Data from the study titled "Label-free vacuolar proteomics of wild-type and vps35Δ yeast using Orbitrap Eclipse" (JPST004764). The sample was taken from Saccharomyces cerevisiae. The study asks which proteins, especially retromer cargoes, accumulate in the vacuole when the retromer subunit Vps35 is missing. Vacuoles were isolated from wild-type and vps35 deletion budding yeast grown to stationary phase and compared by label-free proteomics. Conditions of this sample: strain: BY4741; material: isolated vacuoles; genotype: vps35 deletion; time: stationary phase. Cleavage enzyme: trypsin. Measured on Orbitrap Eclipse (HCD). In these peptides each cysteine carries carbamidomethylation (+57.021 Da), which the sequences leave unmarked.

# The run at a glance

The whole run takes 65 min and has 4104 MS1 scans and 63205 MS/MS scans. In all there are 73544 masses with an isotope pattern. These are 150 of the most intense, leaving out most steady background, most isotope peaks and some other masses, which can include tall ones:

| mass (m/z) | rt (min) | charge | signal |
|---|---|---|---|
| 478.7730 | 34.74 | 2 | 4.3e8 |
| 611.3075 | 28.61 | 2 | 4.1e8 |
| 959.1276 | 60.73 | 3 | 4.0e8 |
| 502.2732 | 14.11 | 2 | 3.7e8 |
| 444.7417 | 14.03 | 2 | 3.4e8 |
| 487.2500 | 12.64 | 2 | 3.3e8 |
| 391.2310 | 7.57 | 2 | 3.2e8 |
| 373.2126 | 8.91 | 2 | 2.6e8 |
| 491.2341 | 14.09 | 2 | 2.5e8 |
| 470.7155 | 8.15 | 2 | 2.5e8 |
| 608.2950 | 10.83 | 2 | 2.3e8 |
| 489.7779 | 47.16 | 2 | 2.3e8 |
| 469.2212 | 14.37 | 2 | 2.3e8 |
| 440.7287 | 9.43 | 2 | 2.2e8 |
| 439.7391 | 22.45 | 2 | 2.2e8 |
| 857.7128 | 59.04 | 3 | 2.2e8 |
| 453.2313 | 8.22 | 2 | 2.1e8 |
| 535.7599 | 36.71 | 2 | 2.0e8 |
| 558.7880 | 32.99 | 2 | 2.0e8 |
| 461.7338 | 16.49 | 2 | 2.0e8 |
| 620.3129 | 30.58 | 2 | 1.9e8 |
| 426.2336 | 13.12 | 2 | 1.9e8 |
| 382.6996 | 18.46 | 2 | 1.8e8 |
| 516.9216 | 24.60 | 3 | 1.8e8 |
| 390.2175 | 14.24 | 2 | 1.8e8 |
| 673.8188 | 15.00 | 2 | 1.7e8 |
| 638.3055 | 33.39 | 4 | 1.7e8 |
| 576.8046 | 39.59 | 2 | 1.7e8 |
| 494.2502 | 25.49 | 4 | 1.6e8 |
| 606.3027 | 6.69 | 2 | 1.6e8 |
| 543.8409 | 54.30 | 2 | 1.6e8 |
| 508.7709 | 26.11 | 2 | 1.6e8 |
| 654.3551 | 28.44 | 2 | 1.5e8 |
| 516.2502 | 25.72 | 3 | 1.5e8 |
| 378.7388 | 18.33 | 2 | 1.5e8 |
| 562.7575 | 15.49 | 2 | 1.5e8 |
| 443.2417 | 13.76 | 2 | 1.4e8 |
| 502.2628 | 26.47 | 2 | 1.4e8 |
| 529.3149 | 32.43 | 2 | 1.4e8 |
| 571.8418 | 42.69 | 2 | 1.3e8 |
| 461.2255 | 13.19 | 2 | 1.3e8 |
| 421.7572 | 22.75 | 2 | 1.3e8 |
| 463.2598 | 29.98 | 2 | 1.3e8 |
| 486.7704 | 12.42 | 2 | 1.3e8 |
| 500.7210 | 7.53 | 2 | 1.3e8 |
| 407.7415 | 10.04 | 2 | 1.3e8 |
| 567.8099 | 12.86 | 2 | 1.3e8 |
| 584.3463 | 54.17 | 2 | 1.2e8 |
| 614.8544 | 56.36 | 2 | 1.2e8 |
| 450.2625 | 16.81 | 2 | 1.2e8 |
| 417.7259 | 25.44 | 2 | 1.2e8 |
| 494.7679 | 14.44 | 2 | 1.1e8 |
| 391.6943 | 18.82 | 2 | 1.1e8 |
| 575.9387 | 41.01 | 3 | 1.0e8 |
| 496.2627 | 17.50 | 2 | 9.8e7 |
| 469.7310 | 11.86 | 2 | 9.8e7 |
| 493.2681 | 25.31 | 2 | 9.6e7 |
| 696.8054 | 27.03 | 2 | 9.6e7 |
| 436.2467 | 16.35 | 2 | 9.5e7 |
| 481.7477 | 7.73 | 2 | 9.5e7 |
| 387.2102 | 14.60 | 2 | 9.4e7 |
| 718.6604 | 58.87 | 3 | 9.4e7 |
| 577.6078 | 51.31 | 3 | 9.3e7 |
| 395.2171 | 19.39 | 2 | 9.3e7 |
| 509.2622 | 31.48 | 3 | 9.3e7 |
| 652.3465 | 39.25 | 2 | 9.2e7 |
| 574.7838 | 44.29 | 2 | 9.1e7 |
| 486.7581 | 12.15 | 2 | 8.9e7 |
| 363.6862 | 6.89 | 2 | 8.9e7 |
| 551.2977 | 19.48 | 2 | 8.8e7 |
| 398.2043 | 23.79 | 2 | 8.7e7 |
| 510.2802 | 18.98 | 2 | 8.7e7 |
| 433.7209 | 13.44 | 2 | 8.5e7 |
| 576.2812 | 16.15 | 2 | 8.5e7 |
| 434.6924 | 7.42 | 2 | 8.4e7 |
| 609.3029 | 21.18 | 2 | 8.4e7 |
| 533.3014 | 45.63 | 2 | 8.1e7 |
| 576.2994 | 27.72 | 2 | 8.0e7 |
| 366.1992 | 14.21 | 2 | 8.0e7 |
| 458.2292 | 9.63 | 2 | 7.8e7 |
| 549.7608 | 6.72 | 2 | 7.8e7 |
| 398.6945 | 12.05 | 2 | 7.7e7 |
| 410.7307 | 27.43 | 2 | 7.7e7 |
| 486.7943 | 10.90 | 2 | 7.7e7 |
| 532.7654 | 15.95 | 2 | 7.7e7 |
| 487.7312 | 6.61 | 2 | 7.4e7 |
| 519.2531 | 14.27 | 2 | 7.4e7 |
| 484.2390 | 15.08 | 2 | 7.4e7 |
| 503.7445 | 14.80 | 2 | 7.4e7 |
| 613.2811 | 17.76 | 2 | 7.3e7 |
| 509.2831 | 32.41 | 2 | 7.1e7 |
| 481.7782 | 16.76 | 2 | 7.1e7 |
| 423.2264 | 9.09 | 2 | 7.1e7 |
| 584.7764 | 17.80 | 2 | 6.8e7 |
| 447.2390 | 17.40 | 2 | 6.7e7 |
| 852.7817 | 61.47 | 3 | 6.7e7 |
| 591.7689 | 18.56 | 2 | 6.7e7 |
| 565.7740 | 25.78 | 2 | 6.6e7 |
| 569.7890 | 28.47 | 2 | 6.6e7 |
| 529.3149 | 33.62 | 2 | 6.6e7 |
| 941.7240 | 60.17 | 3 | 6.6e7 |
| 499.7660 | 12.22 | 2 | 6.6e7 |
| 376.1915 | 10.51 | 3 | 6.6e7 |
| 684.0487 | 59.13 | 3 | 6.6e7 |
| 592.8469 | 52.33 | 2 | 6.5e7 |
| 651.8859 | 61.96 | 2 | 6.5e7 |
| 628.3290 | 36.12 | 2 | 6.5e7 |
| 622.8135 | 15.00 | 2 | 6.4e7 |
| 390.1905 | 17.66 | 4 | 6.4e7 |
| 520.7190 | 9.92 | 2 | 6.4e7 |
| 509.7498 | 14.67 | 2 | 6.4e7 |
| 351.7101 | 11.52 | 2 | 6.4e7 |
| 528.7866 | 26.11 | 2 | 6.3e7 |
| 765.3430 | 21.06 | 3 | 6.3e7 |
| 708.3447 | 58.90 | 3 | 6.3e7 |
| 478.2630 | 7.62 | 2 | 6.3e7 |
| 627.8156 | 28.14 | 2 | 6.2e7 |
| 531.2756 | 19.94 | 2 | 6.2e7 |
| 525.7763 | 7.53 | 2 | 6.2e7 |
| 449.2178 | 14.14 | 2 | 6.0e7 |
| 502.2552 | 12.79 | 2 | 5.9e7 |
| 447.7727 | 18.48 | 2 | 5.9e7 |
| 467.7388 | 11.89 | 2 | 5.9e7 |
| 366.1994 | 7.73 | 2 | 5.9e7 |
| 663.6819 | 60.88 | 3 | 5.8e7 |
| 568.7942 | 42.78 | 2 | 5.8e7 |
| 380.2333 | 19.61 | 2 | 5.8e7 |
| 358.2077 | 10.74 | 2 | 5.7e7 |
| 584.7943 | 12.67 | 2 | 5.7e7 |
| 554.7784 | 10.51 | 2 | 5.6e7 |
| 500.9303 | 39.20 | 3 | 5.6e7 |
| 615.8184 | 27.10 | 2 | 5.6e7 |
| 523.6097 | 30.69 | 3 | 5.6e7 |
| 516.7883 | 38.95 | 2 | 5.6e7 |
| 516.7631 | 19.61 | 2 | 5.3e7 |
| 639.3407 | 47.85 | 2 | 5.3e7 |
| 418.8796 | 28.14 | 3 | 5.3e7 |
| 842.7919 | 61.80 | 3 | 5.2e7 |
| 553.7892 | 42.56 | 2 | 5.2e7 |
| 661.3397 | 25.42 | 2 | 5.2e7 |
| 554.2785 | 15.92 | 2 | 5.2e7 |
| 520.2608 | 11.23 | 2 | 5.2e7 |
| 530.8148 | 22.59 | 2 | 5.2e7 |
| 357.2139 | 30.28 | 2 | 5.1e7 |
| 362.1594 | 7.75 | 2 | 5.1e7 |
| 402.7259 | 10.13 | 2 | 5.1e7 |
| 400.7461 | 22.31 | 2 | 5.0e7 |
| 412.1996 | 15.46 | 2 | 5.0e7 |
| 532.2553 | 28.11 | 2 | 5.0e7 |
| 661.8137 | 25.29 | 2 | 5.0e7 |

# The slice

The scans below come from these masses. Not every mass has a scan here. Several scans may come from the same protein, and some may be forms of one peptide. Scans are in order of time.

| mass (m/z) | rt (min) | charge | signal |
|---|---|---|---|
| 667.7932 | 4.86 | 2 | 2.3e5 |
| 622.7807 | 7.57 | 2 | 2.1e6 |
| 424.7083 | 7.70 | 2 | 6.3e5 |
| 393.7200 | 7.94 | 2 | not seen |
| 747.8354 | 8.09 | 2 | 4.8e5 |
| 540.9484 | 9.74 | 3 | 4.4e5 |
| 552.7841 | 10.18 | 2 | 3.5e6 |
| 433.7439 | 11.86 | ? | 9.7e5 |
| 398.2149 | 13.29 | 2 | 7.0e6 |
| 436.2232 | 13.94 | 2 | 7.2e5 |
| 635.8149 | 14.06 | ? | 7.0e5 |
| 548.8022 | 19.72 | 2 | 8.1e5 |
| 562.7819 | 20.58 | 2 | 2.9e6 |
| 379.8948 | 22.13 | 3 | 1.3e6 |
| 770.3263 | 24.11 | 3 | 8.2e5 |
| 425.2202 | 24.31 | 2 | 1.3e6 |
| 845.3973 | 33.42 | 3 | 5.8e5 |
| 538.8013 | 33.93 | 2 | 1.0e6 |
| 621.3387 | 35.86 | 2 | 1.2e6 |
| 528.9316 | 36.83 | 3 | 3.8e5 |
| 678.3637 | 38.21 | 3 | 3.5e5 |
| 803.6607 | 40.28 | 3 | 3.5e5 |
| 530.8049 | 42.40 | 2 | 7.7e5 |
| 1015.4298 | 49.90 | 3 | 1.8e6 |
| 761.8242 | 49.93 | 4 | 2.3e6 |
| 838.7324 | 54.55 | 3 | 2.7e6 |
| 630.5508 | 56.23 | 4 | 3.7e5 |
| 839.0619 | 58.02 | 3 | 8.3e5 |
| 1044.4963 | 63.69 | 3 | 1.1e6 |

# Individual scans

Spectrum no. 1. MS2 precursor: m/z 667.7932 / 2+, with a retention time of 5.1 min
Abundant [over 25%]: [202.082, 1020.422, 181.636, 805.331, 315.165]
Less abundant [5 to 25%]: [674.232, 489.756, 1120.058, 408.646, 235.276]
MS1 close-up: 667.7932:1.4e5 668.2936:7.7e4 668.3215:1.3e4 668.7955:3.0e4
Proposed peptide: SNLSQENDNEGK
Chance of being right: 90%
Assignments: 202.082: b2; 315.165: b3; 805.331: y7; 1020.422: y9

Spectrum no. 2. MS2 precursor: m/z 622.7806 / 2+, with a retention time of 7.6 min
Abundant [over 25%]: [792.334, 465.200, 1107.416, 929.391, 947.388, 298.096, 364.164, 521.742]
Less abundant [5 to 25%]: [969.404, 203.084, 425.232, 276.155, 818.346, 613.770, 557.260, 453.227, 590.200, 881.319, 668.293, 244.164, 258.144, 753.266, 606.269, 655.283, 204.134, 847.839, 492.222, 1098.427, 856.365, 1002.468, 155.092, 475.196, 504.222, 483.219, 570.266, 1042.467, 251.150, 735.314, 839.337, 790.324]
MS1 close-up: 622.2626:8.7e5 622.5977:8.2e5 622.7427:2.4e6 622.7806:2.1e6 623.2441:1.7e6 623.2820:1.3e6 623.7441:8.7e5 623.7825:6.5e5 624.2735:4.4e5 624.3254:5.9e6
Proposed peptide: MALHGEGSGEEK
Chance of being right: 99%
Assignments: 203.084: b2; 251.150: LH internal; 258.144: y2-H2O; 276.155: y2; 425.232: a4; 453.227: b4; 465.200: y9^2; 521.742: y10^2; 557.260: y11^2; 606.269: y6; 613.770: prec-H2O^2; 735.314: y7; 792.334: y8; 929.391: y9; 969.404: b10

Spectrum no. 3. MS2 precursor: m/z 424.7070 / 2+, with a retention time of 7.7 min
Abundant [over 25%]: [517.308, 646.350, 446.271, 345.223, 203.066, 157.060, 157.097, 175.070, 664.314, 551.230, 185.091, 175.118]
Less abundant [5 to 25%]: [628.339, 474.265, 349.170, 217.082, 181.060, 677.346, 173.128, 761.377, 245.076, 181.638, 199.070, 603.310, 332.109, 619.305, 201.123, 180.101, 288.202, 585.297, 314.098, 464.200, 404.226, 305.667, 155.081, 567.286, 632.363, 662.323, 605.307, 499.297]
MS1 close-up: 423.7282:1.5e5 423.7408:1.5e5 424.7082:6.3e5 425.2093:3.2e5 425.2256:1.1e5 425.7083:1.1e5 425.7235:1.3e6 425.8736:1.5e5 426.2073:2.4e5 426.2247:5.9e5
Proposed peptide: SDEATGLR
Chance of being right: 99%
Assignments: 175.070: a2; 175.118: y1; 203.066: b2; 217.082: DE-CO internal; 245.076: DE internal; 288.202: y2; 314.098: b3-H2O; 332.109: b3; 345.223: y3; 446.271: y4; 499.297: y5-H2O; 517.308: y5; 628.339: y6-H2O; 646.350: y6; 761.377: y7

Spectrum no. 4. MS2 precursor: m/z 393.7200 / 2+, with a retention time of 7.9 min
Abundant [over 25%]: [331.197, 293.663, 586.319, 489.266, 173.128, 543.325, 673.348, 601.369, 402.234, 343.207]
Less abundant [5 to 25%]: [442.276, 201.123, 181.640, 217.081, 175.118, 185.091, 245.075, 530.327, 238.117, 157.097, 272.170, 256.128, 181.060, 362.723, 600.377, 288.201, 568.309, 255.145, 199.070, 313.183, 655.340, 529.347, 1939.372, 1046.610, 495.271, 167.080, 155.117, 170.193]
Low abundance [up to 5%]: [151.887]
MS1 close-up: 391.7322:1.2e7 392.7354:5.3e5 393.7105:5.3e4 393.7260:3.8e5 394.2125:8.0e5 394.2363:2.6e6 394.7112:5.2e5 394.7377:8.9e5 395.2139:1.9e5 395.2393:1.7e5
Proposed peptide: ISPSAPSK
Chance of being right: 99%
Assignments: 157.097: SP-CO internal; 167.080: SP-H2O internal; 173.128: a2; 185.091: SP internal; 201.123: b2; 238.117: PSA-H2O internal; 256.128: PSA internal; 293.663: y6^2; 313.183: y3-H2O; 331.197: y3; 402.234: y4; 489.266: y5; 568.309: y6-H2O; 586.319: y6; 655.340: y7-H2O; 673.348: y7

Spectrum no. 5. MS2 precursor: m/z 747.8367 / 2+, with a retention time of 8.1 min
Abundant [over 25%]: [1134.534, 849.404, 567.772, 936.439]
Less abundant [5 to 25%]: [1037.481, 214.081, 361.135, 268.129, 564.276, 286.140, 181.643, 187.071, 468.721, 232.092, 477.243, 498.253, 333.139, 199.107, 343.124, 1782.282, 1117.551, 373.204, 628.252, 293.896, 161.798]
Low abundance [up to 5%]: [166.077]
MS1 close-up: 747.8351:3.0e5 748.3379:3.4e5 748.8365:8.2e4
Proposed peptide: SSGEPTSPSTSSNTR
Chance of being right: 99%
Assignments: 187.071: GE internal; 199.107: PT internal; 214.081: b3-H2O; 232.092: b3; 268.129: PTS-H2O internal; 286.140: PTS internal; 333.139: a4; 343.124: b4-H2O; 361.135: b4; 468.721: y9^2; 477.243: y4; 564.276: y5; 567.772: y11^2; 628.252: b7-H2O; 849.404: y8; 936.439: y9; 1037.481: y10; 1134.534: y11

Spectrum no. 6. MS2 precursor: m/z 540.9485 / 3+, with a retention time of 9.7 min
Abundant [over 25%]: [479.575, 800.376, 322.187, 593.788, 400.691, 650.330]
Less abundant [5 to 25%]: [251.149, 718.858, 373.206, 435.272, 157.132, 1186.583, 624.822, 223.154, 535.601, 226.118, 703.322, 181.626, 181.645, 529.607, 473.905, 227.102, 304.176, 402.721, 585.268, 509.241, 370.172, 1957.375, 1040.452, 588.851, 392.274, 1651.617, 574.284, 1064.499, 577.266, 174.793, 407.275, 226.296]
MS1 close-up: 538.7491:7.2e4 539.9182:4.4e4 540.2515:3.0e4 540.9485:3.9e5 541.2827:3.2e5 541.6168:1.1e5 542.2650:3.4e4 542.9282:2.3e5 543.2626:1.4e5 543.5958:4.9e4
Proposed peptide: ALHISGNKPESNPEK
Chance of being right: 99%
Assignments: 157.132: a2; 223.154: LH-CO internal; 227.102: PE internal; 251.149: LH internal; 304.176: b3-H2O; 322.187: b3; 373.206: y3; 400.691: y7^2; 402.721: b8-NH3^2; 407.275: a4; 435.272: b4; 479.575: y13^3; 574.284: y5; 585.268: y11-NH3^2; 593.788: y11^2; 624.822: b12^2; 650.330: y12^2; 703.322: y6; 718.858: y13^2; 800.376: y7; 1186.583: y11

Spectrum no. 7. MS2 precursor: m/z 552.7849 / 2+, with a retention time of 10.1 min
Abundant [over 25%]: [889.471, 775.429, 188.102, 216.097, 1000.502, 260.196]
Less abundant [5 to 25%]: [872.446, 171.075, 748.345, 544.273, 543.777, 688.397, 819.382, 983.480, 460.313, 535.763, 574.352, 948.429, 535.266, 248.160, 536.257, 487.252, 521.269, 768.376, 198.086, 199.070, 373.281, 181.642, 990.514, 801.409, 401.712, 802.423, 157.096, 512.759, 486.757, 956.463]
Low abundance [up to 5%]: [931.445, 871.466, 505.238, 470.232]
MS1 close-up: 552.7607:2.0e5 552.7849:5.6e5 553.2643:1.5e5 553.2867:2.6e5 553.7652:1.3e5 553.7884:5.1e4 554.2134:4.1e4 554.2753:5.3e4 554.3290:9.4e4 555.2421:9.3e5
Proposed peptide: NTNSNNSILK
Chance of being right: 99%
Assignments: 188.102: a2; 198.086: b2-H2O; 199.070: b2-NH3; 216.097: b2; 260.196: y2; 373.281: y3; 460.313: y4; 486.757: y9-H2O^2; 487.252: y9-NH3^2; 543.777: prec-H2O^2; 544.273: prec-NH3^2; 574.352: y5; 688.397: y6; 775.429: y7; 871.466: y8-H2O; 872.446: y8-NH3; 889.471: y8; 990.514: y9

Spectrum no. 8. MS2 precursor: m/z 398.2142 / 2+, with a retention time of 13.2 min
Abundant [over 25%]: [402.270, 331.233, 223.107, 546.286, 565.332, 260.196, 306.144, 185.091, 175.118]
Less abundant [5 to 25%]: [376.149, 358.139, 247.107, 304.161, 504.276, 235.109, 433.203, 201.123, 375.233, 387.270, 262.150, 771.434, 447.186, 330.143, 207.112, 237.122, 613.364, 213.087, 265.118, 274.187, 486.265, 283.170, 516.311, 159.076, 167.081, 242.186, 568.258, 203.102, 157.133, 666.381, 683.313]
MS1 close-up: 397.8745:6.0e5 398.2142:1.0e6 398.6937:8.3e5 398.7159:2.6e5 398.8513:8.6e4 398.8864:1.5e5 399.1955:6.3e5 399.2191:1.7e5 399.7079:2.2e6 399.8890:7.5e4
Proposed peptide: ETYAALK
Chance of being right: 99%
Assignments: 203.102: a2; 213.087: b2-H2O; 242.186: y2-H2O; 260.196: y2; 283.170: y5^2; 306.144: YAA internal; 331.233: y3; 376.149: b3-H2O; 402.270: y4; 447.186: b4-H2O; 565.332: y5; 666.381: y6

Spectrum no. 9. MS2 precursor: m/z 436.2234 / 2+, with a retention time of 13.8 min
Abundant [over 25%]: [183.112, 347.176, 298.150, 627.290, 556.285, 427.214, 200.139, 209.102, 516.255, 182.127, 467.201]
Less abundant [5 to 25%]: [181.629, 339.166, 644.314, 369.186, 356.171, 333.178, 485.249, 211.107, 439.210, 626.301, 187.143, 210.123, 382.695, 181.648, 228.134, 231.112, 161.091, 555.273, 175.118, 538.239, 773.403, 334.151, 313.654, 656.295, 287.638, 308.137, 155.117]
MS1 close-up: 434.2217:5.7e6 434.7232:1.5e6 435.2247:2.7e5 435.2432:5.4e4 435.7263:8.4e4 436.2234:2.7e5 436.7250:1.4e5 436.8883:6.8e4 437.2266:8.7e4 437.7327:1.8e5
Proposed peptide: QVQFAHAA
Chance of being right: 99%
Assignments: 161.091: y2; 200.139: a2; 209.102: AH internal; 210.123: b2-H2O; 211.107: b2-NH3; 228.134: b2; 298.150: y3; 339.166: b3-NH3; 347.176: b6-H2O^2; 356.171: FAH internal; 369.186: y4; 382.695: b7-H2O^2; 427.214: prec-H2O^2; 485.249: b4-H2O; 516.255: y5; 556.285: b5-H2O; 627.290: y6-NH3; 644.314: y6

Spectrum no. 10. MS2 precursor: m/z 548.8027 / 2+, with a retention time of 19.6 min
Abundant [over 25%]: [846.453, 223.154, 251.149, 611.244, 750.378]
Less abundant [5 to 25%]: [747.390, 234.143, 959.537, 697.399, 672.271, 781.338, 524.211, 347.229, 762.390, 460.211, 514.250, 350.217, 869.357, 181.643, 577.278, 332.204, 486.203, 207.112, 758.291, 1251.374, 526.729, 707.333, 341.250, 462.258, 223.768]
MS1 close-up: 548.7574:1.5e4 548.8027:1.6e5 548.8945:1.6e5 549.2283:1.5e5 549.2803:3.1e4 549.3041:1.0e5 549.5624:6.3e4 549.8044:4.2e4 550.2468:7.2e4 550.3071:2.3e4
Proposed peptide: HIVAVDDISK
Chance of being right: 99%
Assignments: 223.154: a2; 234.143: y2; 251.149: b2; 332.204: b3-H2O; 347.229: y3; 350.217: b3; 462.258: y4; 577.278: y5; 747.390: y7; 750.378: b7; 846.453: y8; 959.537: y9

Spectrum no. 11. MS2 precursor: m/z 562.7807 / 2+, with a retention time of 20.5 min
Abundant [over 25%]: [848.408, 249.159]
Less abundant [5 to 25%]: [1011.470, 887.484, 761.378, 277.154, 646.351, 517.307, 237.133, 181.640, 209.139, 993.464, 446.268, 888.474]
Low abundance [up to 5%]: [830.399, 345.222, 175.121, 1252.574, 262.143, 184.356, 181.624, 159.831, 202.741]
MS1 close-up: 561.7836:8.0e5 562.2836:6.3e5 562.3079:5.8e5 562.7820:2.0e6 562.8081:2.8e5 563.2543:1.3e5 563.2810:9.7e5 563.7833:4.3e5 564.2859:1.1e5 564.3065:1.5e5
Compared with scan 3, the neutral mass is about 276.15 Da heavier. Recurring here: scan 3's y1, y3, y4, y5, y6 and y7.
Proposed peptide: IYSDEATGLR
Chance of being right: 99%
Assignments: 175.121: y1; 249.159: a2; 277.154: b2; 345.222: y3; 446.268: y4; 517.307: y5; 646.351: y6; 761.378: y7; 830.399: y8-H2O; 848.408: y8; 993.464: y9-H2O; 1011.470: y9

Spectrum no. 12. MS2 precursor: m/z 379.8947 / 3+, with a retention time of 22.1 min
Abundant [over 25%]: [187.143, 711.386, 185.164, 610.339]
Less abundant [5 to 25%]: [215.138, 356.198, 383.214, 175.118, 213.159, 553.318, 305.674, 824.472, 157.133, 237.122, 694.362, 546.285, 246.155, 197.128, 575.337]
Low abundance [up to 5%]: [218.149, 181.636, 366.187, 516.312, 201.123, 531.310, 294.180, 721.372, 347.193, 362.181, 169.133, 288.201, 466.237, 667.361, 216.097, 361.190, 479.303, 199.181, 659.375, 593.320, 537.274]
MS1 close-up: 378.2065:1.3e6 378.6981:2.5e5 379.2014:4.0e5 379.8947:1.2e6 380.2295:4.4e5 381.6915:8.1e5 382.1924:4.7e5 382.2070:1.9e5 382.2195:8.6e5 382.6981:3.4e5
Proposed peptide: TIVITGGIHAR
Chance of being right: 99%
Assignments: 175.118: y1; 185.164: IV-CO internal; 187.143: a2; 197.128: b2-H2O; 213.159: IV internal; 215.138: b2; 216.097: TGG internal; 246.155: y2; 305.674: y6^2; 347.193: y7-H2O^2; 356.198: y7^2; 366.187: y3-NH3; 383.214: y3; 553.318: y5; 610.339: y6; 694.362: y7-NH3; 711.386: y7; 824.472: y8

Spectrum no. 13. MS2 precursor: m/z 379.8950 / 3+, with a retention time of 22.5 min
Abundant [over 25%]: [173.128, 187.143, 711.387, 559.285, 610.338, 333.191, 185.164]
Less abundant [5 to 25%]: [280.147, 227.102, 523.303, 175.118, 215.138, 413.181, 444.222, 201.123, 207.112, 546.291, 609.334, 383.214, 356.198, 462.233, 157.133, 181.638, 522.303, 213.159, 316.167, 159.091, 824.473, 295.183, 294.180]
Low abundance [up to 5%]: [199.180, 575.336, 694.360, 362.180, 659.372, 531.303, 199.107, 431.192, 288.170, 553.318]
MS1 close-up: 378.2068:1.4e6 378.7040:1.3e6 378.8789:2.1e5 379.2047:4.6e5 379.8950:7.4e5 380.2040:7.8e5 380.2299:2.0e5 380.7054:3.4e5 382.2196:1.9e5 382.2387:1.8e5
Same precursor as scan 12 and at about the same time. Recurring here: that scan's b2, y1, y3, y5, y6, y7, y7^2 and y8.
Proposed peptide: TIVITGGIHAR
Chance of being right: 99%
Assignments: 175.118: y1; 187.143: a2; 215.138: b2; 356.198: y7^2; 383.214: y3; 553.318: y5; 610.338: y6; 694.360: y7-NH3; 711.387: y7; 824.473: y8

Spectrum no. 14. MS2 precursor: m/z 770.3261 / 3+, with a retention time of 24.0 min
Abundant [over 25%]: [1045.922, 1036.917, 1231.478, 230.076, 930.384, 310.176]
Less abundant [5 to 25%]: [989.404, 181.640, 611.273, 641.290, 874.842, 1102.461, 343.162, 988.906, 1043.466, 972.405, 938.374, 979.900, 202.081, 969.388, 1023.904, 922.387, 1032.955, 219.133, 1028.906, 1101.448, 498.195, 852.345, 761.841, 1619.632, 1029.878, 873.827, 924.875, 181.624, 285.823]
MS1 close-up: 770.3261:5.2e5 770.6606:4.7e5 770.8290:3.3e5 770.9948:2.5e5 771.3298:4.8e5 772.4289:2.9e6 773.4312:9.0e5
Proposed peptide: NDIENKEEEYDETHETNIS
Chance of being right: 90%
Assignments: 202.081: a2; 219.133: y2; 230.076: b2; 343.162: b3; 938.374: b15^2; 979.900: b16-H2O^2; 988.906: b16^2; 989.404: b16^2+i; 1036.917: b17-H2O^2; 1045.922: b17^2; 1102.461: b18^2

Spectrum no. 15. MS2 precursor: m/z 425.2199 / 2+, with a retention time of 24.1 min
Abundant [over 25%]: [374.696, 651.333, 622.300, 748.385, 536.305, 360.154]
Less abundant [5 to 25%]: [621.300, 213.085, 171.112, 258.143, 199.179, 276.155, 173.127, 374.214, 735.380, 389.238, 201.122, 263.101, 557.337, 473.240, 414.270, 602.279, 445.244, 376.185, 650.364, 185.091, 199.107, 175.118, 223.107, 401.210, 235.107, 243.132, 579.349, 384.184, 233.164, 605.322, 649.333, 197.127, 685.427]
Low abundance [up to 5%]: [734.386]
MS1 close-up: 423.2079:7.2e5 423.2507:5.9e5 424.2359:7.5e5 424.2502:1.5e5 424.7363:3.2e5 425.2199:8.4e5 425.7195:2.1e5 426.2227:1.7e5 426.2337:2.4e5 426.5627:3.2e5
Proposed peptide: TPDFLEK
Chance of being right: 99%
Assignments: 171.112: a2; 185.091: PD-CO internal; 199.107: b2; 213.085: PD internal; 235.107: DF-CO internal; 243.132: LE internal; 258.143: y2-H2O; 263.101: DF internal; 276.155: y2; 360.154: PDF internal; 374.696: y6^2; 376.185: DFL internal; 389.238: y3; 473.240: PDFL internal; 536.305: y4; 602.279: PDFLE internal; 651.333: y5; 748.385: y6

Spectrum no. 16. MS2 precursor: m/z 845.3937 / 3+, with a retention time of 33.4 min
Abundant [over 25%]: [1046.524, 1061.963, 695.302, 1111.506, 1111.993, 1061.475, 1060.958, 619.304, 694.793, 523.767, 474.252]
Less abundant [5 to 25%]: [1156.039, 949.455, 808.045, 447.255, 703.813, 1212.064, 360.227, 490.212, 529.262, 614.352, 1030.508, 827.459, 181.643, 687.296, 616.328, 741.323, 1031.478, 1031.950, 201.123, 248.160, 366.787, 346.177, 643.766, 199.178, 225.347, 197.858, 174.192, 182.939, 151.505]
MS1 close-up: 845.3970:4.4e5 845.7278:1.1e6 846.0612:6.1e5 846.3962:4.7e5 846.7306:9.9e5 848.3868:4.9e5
Proposed peptide: unassigned

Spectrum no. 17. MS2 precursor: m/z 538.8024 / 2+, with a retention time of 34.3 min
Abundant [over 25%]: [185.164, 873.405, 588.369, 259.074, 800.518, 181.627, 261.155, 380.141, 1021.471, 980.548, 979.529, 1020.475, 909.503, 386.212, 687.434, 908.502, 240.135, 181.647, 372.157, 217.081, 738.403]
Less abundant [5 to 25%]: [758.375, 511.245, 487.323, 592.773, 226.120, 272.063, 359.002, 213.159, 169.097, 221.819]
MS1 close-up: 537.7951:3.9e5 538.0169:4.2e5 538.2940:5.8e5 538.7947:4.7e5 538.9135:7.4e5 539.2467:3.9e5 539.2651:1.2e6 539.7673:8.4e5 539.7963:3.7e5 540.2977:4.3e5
Proposed peptide: EM[+15.9949]LVTLINK
Chance of being right: 99%
Assignments: 259.074: b2-H2O; 261.155: y2; 372.157: b3-H2O; 487.323: y4; 588.369: y5; 687.434: y6; 800.518: y7

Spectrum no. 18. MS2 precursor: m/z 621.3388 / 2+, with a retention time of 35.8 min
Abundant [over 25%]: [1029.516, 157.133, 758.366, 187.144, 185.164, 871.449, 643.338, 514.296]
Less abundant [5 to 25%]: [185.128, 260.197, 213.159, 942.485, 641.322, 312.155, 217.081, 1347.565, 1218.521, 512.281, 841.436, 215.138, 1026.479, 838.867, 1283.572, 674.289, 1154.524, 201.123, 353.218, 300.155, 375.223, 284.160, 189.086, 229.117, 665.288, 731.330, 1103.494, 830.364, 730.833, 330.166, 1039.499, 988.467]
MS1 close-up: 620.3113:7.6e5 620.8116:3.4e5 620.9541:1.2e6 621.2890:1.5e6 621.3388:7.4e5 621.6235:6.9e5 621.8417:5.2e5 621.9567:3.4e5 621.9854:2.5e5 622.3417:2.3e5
Proposed peptide: VLSAIDEPELR
Chance of being right: 99%
Assignments: 185.164: a2; 201.123: LS internal; 213.159: b2; 229.117: ID internal; 353.218: b4-H2O; 514.296: y4; 643.338: y5; 758.366: y6; 871.449: y7; 942.485: y8; 1029.516: y9
Likely also present: ALDTIEDDM[+15.9949]SIEHDLK, charge 3, m/z 620.95; its peaks: 185.128: b2; 260.197: y2; 300.155: b3; 375.223: y3; 512.281: y4; 641.322: y5; 841.436: y7; 988.467: y8; 1103.494: y9; 1218.521: y10; 1347.565: y11

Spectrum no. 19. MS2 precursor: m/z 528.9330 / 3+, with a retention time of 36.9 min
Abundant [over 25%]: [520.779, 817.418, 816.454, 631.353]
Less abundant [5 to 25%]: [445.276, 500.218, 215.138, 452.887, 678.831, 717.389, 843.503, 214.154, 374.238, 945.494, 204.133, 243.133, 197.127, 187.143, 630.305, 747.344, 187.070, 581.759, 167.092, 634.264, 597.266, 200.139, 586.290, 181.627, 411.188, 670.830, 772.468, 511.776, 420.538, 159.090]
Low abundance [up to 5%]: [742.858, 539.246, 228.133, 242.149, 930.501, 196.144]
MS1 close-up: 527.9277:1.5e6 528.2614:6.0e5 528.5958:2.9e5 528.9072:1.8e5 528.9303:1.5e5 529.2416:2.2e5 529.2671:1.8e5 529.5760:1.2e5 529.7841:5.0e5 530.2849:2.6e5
Proposed peptide: unassigned

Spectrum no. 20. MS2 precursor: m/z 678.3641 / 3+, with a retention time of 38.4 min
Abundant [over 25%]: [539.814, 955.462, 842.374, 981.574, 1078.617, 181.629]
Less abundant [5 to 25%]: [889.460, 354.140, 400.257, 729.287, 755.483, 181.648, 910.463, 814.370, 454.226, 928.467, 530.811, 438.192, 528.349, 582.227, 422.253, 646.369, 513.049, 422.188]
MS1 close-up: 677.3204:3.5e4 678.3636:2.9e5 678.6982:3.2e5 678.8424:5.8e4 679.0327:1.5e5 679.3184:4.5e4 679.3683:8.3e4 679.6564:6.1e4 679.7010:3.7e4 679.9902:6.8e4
Proposed peptide: DTGNHGFLLPPENIKPVGK
Chance of being right: 90%
Assignments: 400.257: y4; 454.226: PENI internal; 528.349: y5; 530.811: y10-H2O^2; 539.814: y10^2; 582.227: b6; 729.287: b7; 755.483: y7; 842.374: b8; 955.462: b9; 981.574: y9; 1078.617: y10

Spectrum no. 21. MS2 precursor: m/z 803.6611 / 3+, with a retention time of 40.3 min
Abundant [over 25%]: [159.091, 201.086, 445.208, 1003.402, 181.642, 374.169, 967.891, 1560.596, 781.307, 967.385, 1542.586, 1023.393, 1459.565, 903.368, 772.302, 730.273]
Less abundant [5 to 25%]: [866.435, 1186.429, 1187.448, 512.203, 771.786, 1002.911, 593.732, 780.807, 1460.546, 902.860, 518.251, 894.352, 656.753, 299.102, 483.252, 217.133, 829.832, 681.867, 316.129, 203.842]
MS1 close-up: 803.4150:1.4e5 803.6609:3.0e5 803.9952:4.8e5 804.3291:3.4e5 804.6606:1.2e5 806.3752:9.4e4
Proposed peptide: AHTHACSEEYSGETPFEAWEA
Chance of being right: 90%
Assignments: 159.091: immonium W; 201.086: y2-H2O; 316.129: WE internal; 374.169: PFE internal; 445.208: PFEA internal; 512.203: b9^2; 518.251: b5; 593.732: b10^2; 656.753: b12-H2O^2; 730.273: b13^2; 771.786: b14-H2O^2; 780.807: b14^2; 781.307: b14^2+i; 894.352: b8; 902.860: b16^2; 903.368: b16^2+i; 967.385: b17^2; 967.891: b17^2+i; 1002.911: b18^2; 1023.393: b9; 1459.565: b13; 1542.586: b14-H2O; 1560.596: b14

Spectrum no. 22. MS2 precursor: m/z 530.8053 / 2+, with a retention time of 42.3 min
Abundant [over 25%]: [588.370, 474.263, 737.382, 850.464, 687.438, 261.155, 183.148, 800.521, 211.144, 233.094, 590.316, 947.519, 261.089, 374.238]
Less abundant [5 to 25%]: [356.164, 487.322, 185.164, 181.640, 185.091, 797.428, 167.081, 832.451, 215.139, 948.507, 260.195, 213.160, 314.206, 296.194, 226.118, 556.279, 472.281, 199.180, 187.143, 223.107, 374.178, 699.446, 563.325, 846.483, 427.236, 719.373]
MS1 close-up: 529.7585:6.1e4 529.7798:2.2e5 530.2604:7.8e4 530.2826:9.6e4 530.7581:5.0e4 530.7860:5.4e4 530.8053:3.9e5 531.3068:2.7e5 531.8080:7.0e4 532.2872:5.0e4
Compared with scan 17, the neutral mass is about 15.99 Da lighter. Recurring here: scan 17's y2, y4, y5, y6 and y7.
Proposed peptide: EMLVTLINK
Chance of being right: 99%
Assignments: 233.094: a2; 261.089: b2; 261.155: y2; 296.194: LVT-H2O internal; 314.206: LVT internal; 356.164: b3-H2O; 374.238: y3; 487.322: y4; 556.279: b5-H2O; 588.370: y5; 687.438: y6; 800.521: y7

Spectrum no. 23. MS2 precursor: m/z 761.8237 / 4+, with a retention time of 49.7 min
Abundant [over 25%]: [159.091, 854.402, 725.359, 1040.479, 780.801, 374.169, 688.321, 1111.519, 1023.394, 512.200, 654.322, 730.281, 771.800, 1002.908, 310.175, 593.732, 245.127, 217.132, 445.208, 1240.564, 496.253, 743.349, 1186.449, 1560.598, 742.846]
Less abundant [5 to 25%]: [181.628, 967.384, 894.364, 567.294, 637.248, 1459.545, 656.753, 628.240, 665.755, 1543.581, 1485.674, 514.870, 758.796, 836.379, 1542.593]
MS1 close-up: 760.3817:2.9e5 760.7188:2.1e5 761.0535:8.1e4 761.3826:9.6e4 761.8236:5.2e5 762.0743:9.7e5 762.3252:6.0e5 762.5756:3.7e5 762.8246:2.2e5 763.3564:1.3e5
Compared with scan 21, the neutral mass is about 635.30 Da heavier. The peaks in common include that scan's b9^2, b10^2, b13, b13^2, b14, b14^2, b17^2 and b18^2.
Proposed peptide: AHTHACSEEYSGETPFEAWEASAWYK
Chance of being right: 99%
Assignments: 159.091: immonium W; 217.132: PF-CO internal; 245.127: PF internal; 310.175: y2; 374.169: PFE internal; 445.208: PFEA internal; 496.253: y3; 512.200: b9^2; 567.294: y4; 593.732: b10^2; 628.240: b11-H2O^2; 637.248: b11^2; 654.322: y5; 656.753: b12-H2O^2; 665.755: b12^2; 725.359: y6; 730.281: b13^2; 742.846: y12^2; 743.349: y12^2+i; 771.800: b14-H2O^2; 780.801: b14^2; 854.402: y7; 967.384: b17^2; 1002.908: b18^2; 1023.394: b9; 1040.479: y8; 1111.519: y9; 1186.449: b10; 1240.564: y10; 1459.545: b13; 1542.593: b14-H2O; 1560.598: b14

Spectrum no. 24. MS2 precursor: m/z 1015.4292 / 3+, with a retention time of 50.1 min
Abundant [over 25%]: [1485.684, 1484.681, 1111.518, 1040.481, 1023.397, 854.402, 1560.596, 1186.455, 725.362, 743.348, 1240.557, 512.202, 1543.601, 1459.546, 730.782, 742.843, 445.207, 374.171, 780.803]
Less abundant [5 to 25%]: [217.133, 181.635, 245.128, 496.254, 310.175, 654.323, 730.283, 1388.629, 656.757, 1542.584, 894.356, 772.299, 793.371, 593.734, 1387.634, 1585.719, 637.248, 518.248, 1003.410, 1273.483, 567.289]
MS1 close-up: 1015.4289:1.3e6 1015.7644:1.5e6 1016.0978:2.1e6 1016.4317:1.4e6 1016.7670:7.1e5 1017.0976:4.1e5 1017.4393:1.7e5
The same neutral mass as scan 23, in a different charge state and at about the same time. The peaks in common include that scan's y4, y5, y6, y7, y8, y9, y10 and y12^2.
Proposed peptide: AHTHACSEEYSGETPFEAWEASAWYK
Chance of being right: 99%
Assignments: 217.133: PF-CO internal; 245.128: PF internal; 310.175: y2; 374.171: PFE internal; 445.207: PFEA internal; 496.254: y3; 512.202: b9^2; 518.248: b5; 567.289: y4; 593.734: b10^2; 637.248: b11^2; 654.323: y5; 656.757: b12-H2O^2; 725.362: y6; 730.283: b13^2; 730.782: b13^2+i; 742.843: y12^2; 743.348: y12^2+i; 780.803: b14^2; 793.371: y13^2; 854.402: y7; 894.356: b8; 1023.397: b9; 1040.481: y8; 1111.518: y9; 1186.455: b10; 1240.557: y10; 1273.483: b11; 1387.634: y11; 1388.629: y11+i; 1459.546: b13; 1484.681: y12; 1485.684: y12+i; 1542.584: b14-H2O; 1560.596: b14; 1585.719: y13

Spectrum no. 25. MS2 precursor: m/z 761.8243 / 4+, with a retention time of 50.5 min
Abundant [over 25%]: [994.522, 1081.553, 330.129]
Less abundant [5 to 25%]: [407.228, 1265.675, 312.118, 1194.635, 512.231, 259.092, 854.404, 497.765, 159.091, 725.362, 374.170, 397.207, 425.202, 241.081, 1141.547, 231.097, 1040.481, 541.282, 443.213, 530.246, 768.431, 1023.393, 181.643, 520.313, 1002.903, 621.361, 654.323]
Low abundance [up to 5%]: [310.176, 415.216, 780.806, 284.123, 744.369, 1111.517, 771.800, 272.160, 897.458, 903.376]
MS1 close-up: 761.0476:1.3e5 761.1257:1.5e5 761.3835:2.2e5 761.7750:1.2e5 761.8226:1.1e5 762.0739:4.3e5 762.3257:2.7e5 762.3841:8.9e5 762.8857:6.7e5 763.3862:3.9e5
The same neutral mass as scan 24, at another charge and at about the same time. The peaks in common include scan 24's b9, b14^2, y2, y5, y6, y7, y8 and y9.
Proposed peptide: AHTHACSEEYSGETPFEAWEASAWYK
Chance of being right: 90%
Assignments: 159.091: immonium W; 310.176: y2; 512.231: y8-NH3^2; 654.323: y5; 725.362: y6; 771.800: b14-H2O^2; 780.806: b14^2; 854.404: y7; 1002.903: b18^2; 1023.393: b9; 1040.481: y8; 1111.517: y9

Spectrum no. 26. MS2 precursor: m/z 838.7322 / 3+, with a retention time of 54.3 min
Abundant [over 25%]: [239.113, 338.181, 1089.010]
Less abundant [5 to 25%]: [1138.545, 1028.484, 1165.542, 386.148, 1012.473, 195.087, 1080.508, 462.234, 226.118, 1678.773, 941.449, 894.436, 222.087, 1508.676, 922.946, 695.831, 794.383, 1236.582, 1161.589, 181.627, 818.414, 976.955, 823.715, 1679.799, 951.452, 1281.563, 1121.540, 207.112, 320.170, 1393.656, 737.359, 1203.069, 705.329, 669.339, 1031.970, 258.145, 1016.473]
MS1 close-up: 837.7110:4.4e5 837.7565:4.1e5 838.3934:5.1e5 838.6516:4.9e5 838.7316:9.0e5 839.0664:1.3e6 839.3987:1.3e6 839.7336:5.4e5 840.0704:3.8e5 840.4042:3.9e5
Proposed peptide: THVPQCLGIDIDHSFGFQWEK
Chance of being right: 99%
Assignments: 226.118: PQ internal; 239.113: b2; 258.145: y2-H2O; 320.170: b3-H2O; 338.181: b3; 386.148: PQC internal; 462.234: y3; 669.339: PQCLGI internal; 737.359: y5; 794.383: y6; 941.449: y7; 1028.484: y8; 1031.970: y17-NH3^2; 1089.010: y18^2; 1121.540: b10; 1138.545: y19^2; 1165.542: y9; 1393.656: y11; 1508.676: y12; 1678.773: y14

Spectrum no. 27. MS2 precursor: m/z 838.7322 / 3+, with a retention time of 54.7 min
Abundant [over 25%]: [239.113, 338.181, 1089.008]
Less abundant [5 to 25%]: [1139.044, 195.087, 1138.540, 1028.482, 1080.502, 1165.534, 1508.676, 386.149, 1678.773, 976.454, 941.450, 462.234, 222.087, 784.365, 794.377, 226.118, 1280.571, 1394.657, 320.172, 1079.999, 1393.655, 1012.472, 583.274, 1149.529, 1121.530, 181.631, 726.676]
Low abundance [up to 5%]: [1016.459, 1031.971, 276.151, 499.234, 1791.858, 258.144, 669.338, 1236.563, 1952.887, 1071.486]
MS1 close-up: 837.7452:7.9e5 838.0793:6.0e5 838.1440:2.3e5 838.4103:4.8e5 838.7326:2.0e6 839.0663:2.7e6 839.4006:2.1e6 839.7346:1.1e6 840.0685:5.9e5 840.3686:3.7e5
The same precursor as scan 26 and at about the same time. Shared peaks include that scan's y7, y8, y9, y11, y12, y14, y18^2 and y19^2.
Proposed peptide: THVPQCLGIDIDHSFGFQWEK
Chance of being right: 99%
Assignments: 226.118: PQ internal; 239.113: b2; 258.144: y2-H2O; 276.151: y2; 320.172: b3-H2O; 338.181: b3; 386.149: PQC internal; 462.234: y3; 499.234: PQCL internal; 583.274: y9^2; 669.338: PQCLGI internal; 794.377: y6; 941.450: y7; 976.454: y16^2; 1028.482: y8; 1031.971: y17-NH3^2; 1079.999: y18-H2O^2; 1080.502: y18-NH3^2; 1089.008: y18^2; 1121.530: b10; 1138.540: y19^2; 1139.044: y19^2+i; 1165.534: y9; 1280.571: y10; 1393.655: y11; 1394.657: y11+i; 1508.676: y12; 1678.773: y14; 1791.858: y15

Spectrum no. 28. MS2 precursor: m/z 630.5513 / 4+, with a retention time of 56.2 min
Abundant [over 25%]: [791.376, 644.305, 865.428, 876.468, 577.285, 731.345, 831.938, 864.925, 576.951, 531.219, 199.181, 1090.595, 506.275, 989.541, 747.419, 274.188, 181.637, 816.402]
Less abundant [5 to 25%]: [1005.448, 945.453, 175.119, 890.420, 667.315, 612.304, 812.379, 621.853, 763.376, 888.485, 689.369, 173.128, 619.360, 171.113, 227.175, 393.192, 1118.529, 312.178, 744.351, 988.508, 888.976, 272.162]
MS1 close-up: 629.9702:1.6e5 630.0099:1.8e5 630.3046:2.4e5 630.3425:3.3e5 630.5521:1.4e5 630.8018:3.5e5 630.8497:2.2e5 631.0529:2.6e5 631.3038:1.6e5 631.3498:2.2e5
Proposed peptide: DRGSDIFPGLGAGSALDFMYHHR
Chance of being right: 99%
Assignments: 171.113: GL internal; 175.119: y1; 272.162: SAL internal; 312.178: y2; 531.219: b5; 576.951: y16^3; 577.285: y16^3+i; 612.304: y4; 644.305: b6; 667.315: y11^2; 731.345: y13^2; 763.376: a7; 791.376: b7; 816.402: y15^2; 864.925: y16^2; 865.428: y16^2+i; 890.420: y6; 945.453: b9; 1005.448: y7; 1118.529: y8

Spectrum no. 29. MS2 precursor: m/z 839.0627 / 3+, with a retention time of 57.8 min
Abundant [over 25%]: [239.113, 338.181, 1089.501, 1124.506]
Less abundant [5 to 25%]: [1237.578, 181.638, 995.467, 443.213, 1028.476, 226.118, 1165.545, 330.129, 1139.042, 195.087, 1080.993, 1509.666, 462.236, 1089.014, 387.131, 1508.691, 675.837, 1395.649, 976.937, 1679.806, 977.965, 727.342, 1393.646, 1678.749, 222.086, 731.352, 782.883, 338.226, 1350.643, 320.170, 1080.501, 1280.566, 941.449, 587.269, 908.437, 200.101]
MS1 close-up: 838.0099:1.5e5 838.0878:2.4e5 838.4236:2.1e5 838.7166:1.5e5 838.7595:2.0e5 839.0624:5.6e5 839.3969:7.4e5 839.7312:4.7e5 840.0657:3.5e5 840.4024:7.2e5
Compared with scan 26, the neutral mass is about 0.99 Da heavier. Shared peaks include scan 26's b2, b3, y3, y7, y8, y9, y11 and y12. Moved by the same mass, divided by the ion's charge: that scan's y18^2 to 1089.501, y19^2 to 1139.042.
Proposed peptide: THVPQ[+0.9840]CLGIDIDHSFGFQWEK
Chance of being right: 65%
Assignments: 239.113: b2; 320.170: b3-H2O; 338.181: b3; 387.131: PQ[+0.9840]C internal; 462.236: y3; 941.449: y7; 1028.476: y8; 1080.501: y18-H2O^2; 1080.993: y18-NH3^2; 1089.501: y18^2; 1139.042: y19^2; 1165.545: y9; 1280.566: y10; 1350.643: b12; 1393.646: y11; 1508.691: y12

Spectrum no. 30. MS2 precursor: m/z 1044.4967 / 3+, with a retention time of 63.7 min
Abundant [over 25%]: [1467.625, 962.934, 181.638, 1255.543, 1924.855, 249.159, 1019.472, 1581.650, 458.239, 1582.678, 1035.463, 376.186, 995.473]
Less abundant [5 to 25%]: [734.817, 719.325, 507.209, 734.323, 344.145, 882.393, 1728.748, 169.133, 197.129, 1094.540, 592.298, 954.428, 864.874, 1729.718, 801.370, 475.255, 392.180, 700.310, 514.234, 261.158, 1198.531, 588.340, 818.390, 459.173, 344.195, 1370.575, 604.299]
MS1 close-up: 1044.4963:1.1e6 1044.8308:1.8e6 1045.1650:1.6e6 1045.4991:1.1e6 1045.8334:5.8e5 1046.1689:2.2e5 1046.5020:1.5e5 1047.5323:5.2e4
Proposed peptide: YLDDLDFLVIPVFNPDGYAYTWSHDR
Chance of being right: 99%
Assignments: 169.133: PV-CO internal; 197.129: PV internal; 249.159: a2; 261.158: FL internal; 344.145: LDD internal; 344.195: PVF internal; 376.186: LDF internal; 392.180: b3; 458.239: PVFN internal; 459.173: DDLD internal; 475.255: DFLV internal; 507.209: b4; 514.234: y4; 700.310: y5; 734.323: y12^2; 734.817: y12^2+i; 801.370: y6; 864.874: y14^2; 882.393: b7; 954.428: y16-NH3^2; 962.934: y16^2; 995.473: b8; 1019.472: y17^2; 1035.463: y8; 1094.540: b9; 1198.531: y9; 1255.543: y10; 1370.575: y11; 1467.625: y12; 1581.650: y13; 1728.748: y14; 1924.855: y16

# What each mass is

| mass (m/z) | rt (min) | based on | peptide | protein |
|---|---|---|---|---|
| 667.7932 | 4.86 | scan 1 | SNLSQENDNEGK | NUP60 |
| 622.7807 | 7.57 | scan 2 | MALHGEGSGEEK | RPS1B (or a close relative) |
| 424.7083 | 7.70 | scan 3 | SDEATGLR | SBH1 |
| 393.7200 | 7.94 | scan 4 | ISPSAPSK | NUP60 |
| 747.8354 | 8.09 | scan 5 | SSGEPTSPSTSSNTR | HEK2 |
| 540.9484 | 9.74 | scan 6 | ALHISGNKPESNPEK | ECM14 |
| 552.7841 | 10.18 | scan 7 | NTNSNNSILK | SBH1 |
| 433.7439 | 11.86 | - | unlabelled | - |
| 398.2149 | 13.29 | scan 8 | ETYAALK | ECM14 |
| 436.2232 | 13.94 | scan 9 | QVQFAHAA | IES3 |
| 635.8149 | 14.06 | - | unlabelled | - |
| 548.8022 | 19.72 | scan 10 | HIVAVDDISK | IES3 |
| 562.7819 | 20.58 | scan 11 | IYSDEATGLR | SBH1 |
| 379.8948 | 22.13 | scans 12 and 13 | TIVITGGIHAR | ECM14 |
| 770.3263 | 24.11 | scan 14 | NDIENKEEEYDETHETNIS | NUP60 |
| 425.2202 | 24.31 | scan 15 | TPDFLEK | IES3 |
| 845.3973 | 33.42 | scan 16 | unlabelled | - |
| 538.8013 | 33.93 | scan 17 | EM[+15.9949]LVTLINK | SRL2 |
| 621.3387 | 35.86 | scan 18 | VLSAIDEPELR | SRL2 |
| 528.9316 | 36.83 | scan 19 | unlabelled | - |
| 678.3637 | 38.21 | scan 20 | DTGNHGFLLPPENIKPVGK | ECM14 |
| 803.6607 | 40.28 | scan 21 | AHTHACSEEYSGETPFEAWEA | ECM14 |
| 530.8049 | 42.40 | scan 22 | EMLVTLINK | SRL2 |
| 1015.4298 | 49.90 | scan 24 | AHTHACSEEYSGETPFEAWEASAWYK | ECM14 |
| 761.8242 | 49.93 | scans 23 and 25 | AHTHACSEEYSGETPFEAWEASAWYK | ECM14 |
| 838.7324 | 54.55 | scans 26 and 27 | THVPQCLGIDIDHSFGFQWEK | ECM14 |
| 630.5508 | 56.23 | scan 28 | DRGSDIFPGLGAGSALDFMYHHR | ECM14 |
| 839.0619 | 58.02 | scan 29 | THVPQ[+0.9840]CLGIDIDHSFGFQWEK (uncertain) | ECM14, if the peptide is right |
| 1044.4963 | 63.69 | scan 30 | YLDDLDFLVIPVFNPDGYAYTWSHDR | ECM14 |

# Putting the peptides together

- Scans 1, 4 and 14: 3 peptides of Nucleoporin NUP60 (NUP60, P39705). These scans cover residues 100-118, 351-358 and 480-491 of its 539 residues.
- Scans 3, 7 and 11: 3 peptides of Protein transport protein SBH1 (SBH1, P52870). These scans cover residues 32-51 of its 82 residues.
- Scans 6, 8, 12, 13, 20, 21, 23, 24, 25, 26, 27, 28 and 30: 9 peptides of Inactive metallocarboxypeptidase ECM14 (ECM14, P38836). These scans cover residues 158-172, 174-184, 212-237, 246-292, 361-383 and 394-419 of its 430 residues. Scan 29 may belong here too.
- Scans 9, 10 and 15: 3 peptides of Ino eighty subunit 3 (IES3, Q12345). These scans cover residues 12-19, 28-34 and 79-88 of its 250 residues.
- Scans 17, 18 and 22: 2 peptides of Protein SRL2 (SRL2, Q12020). These scans cover residues 331-341 and 384-392 of its 392 residues.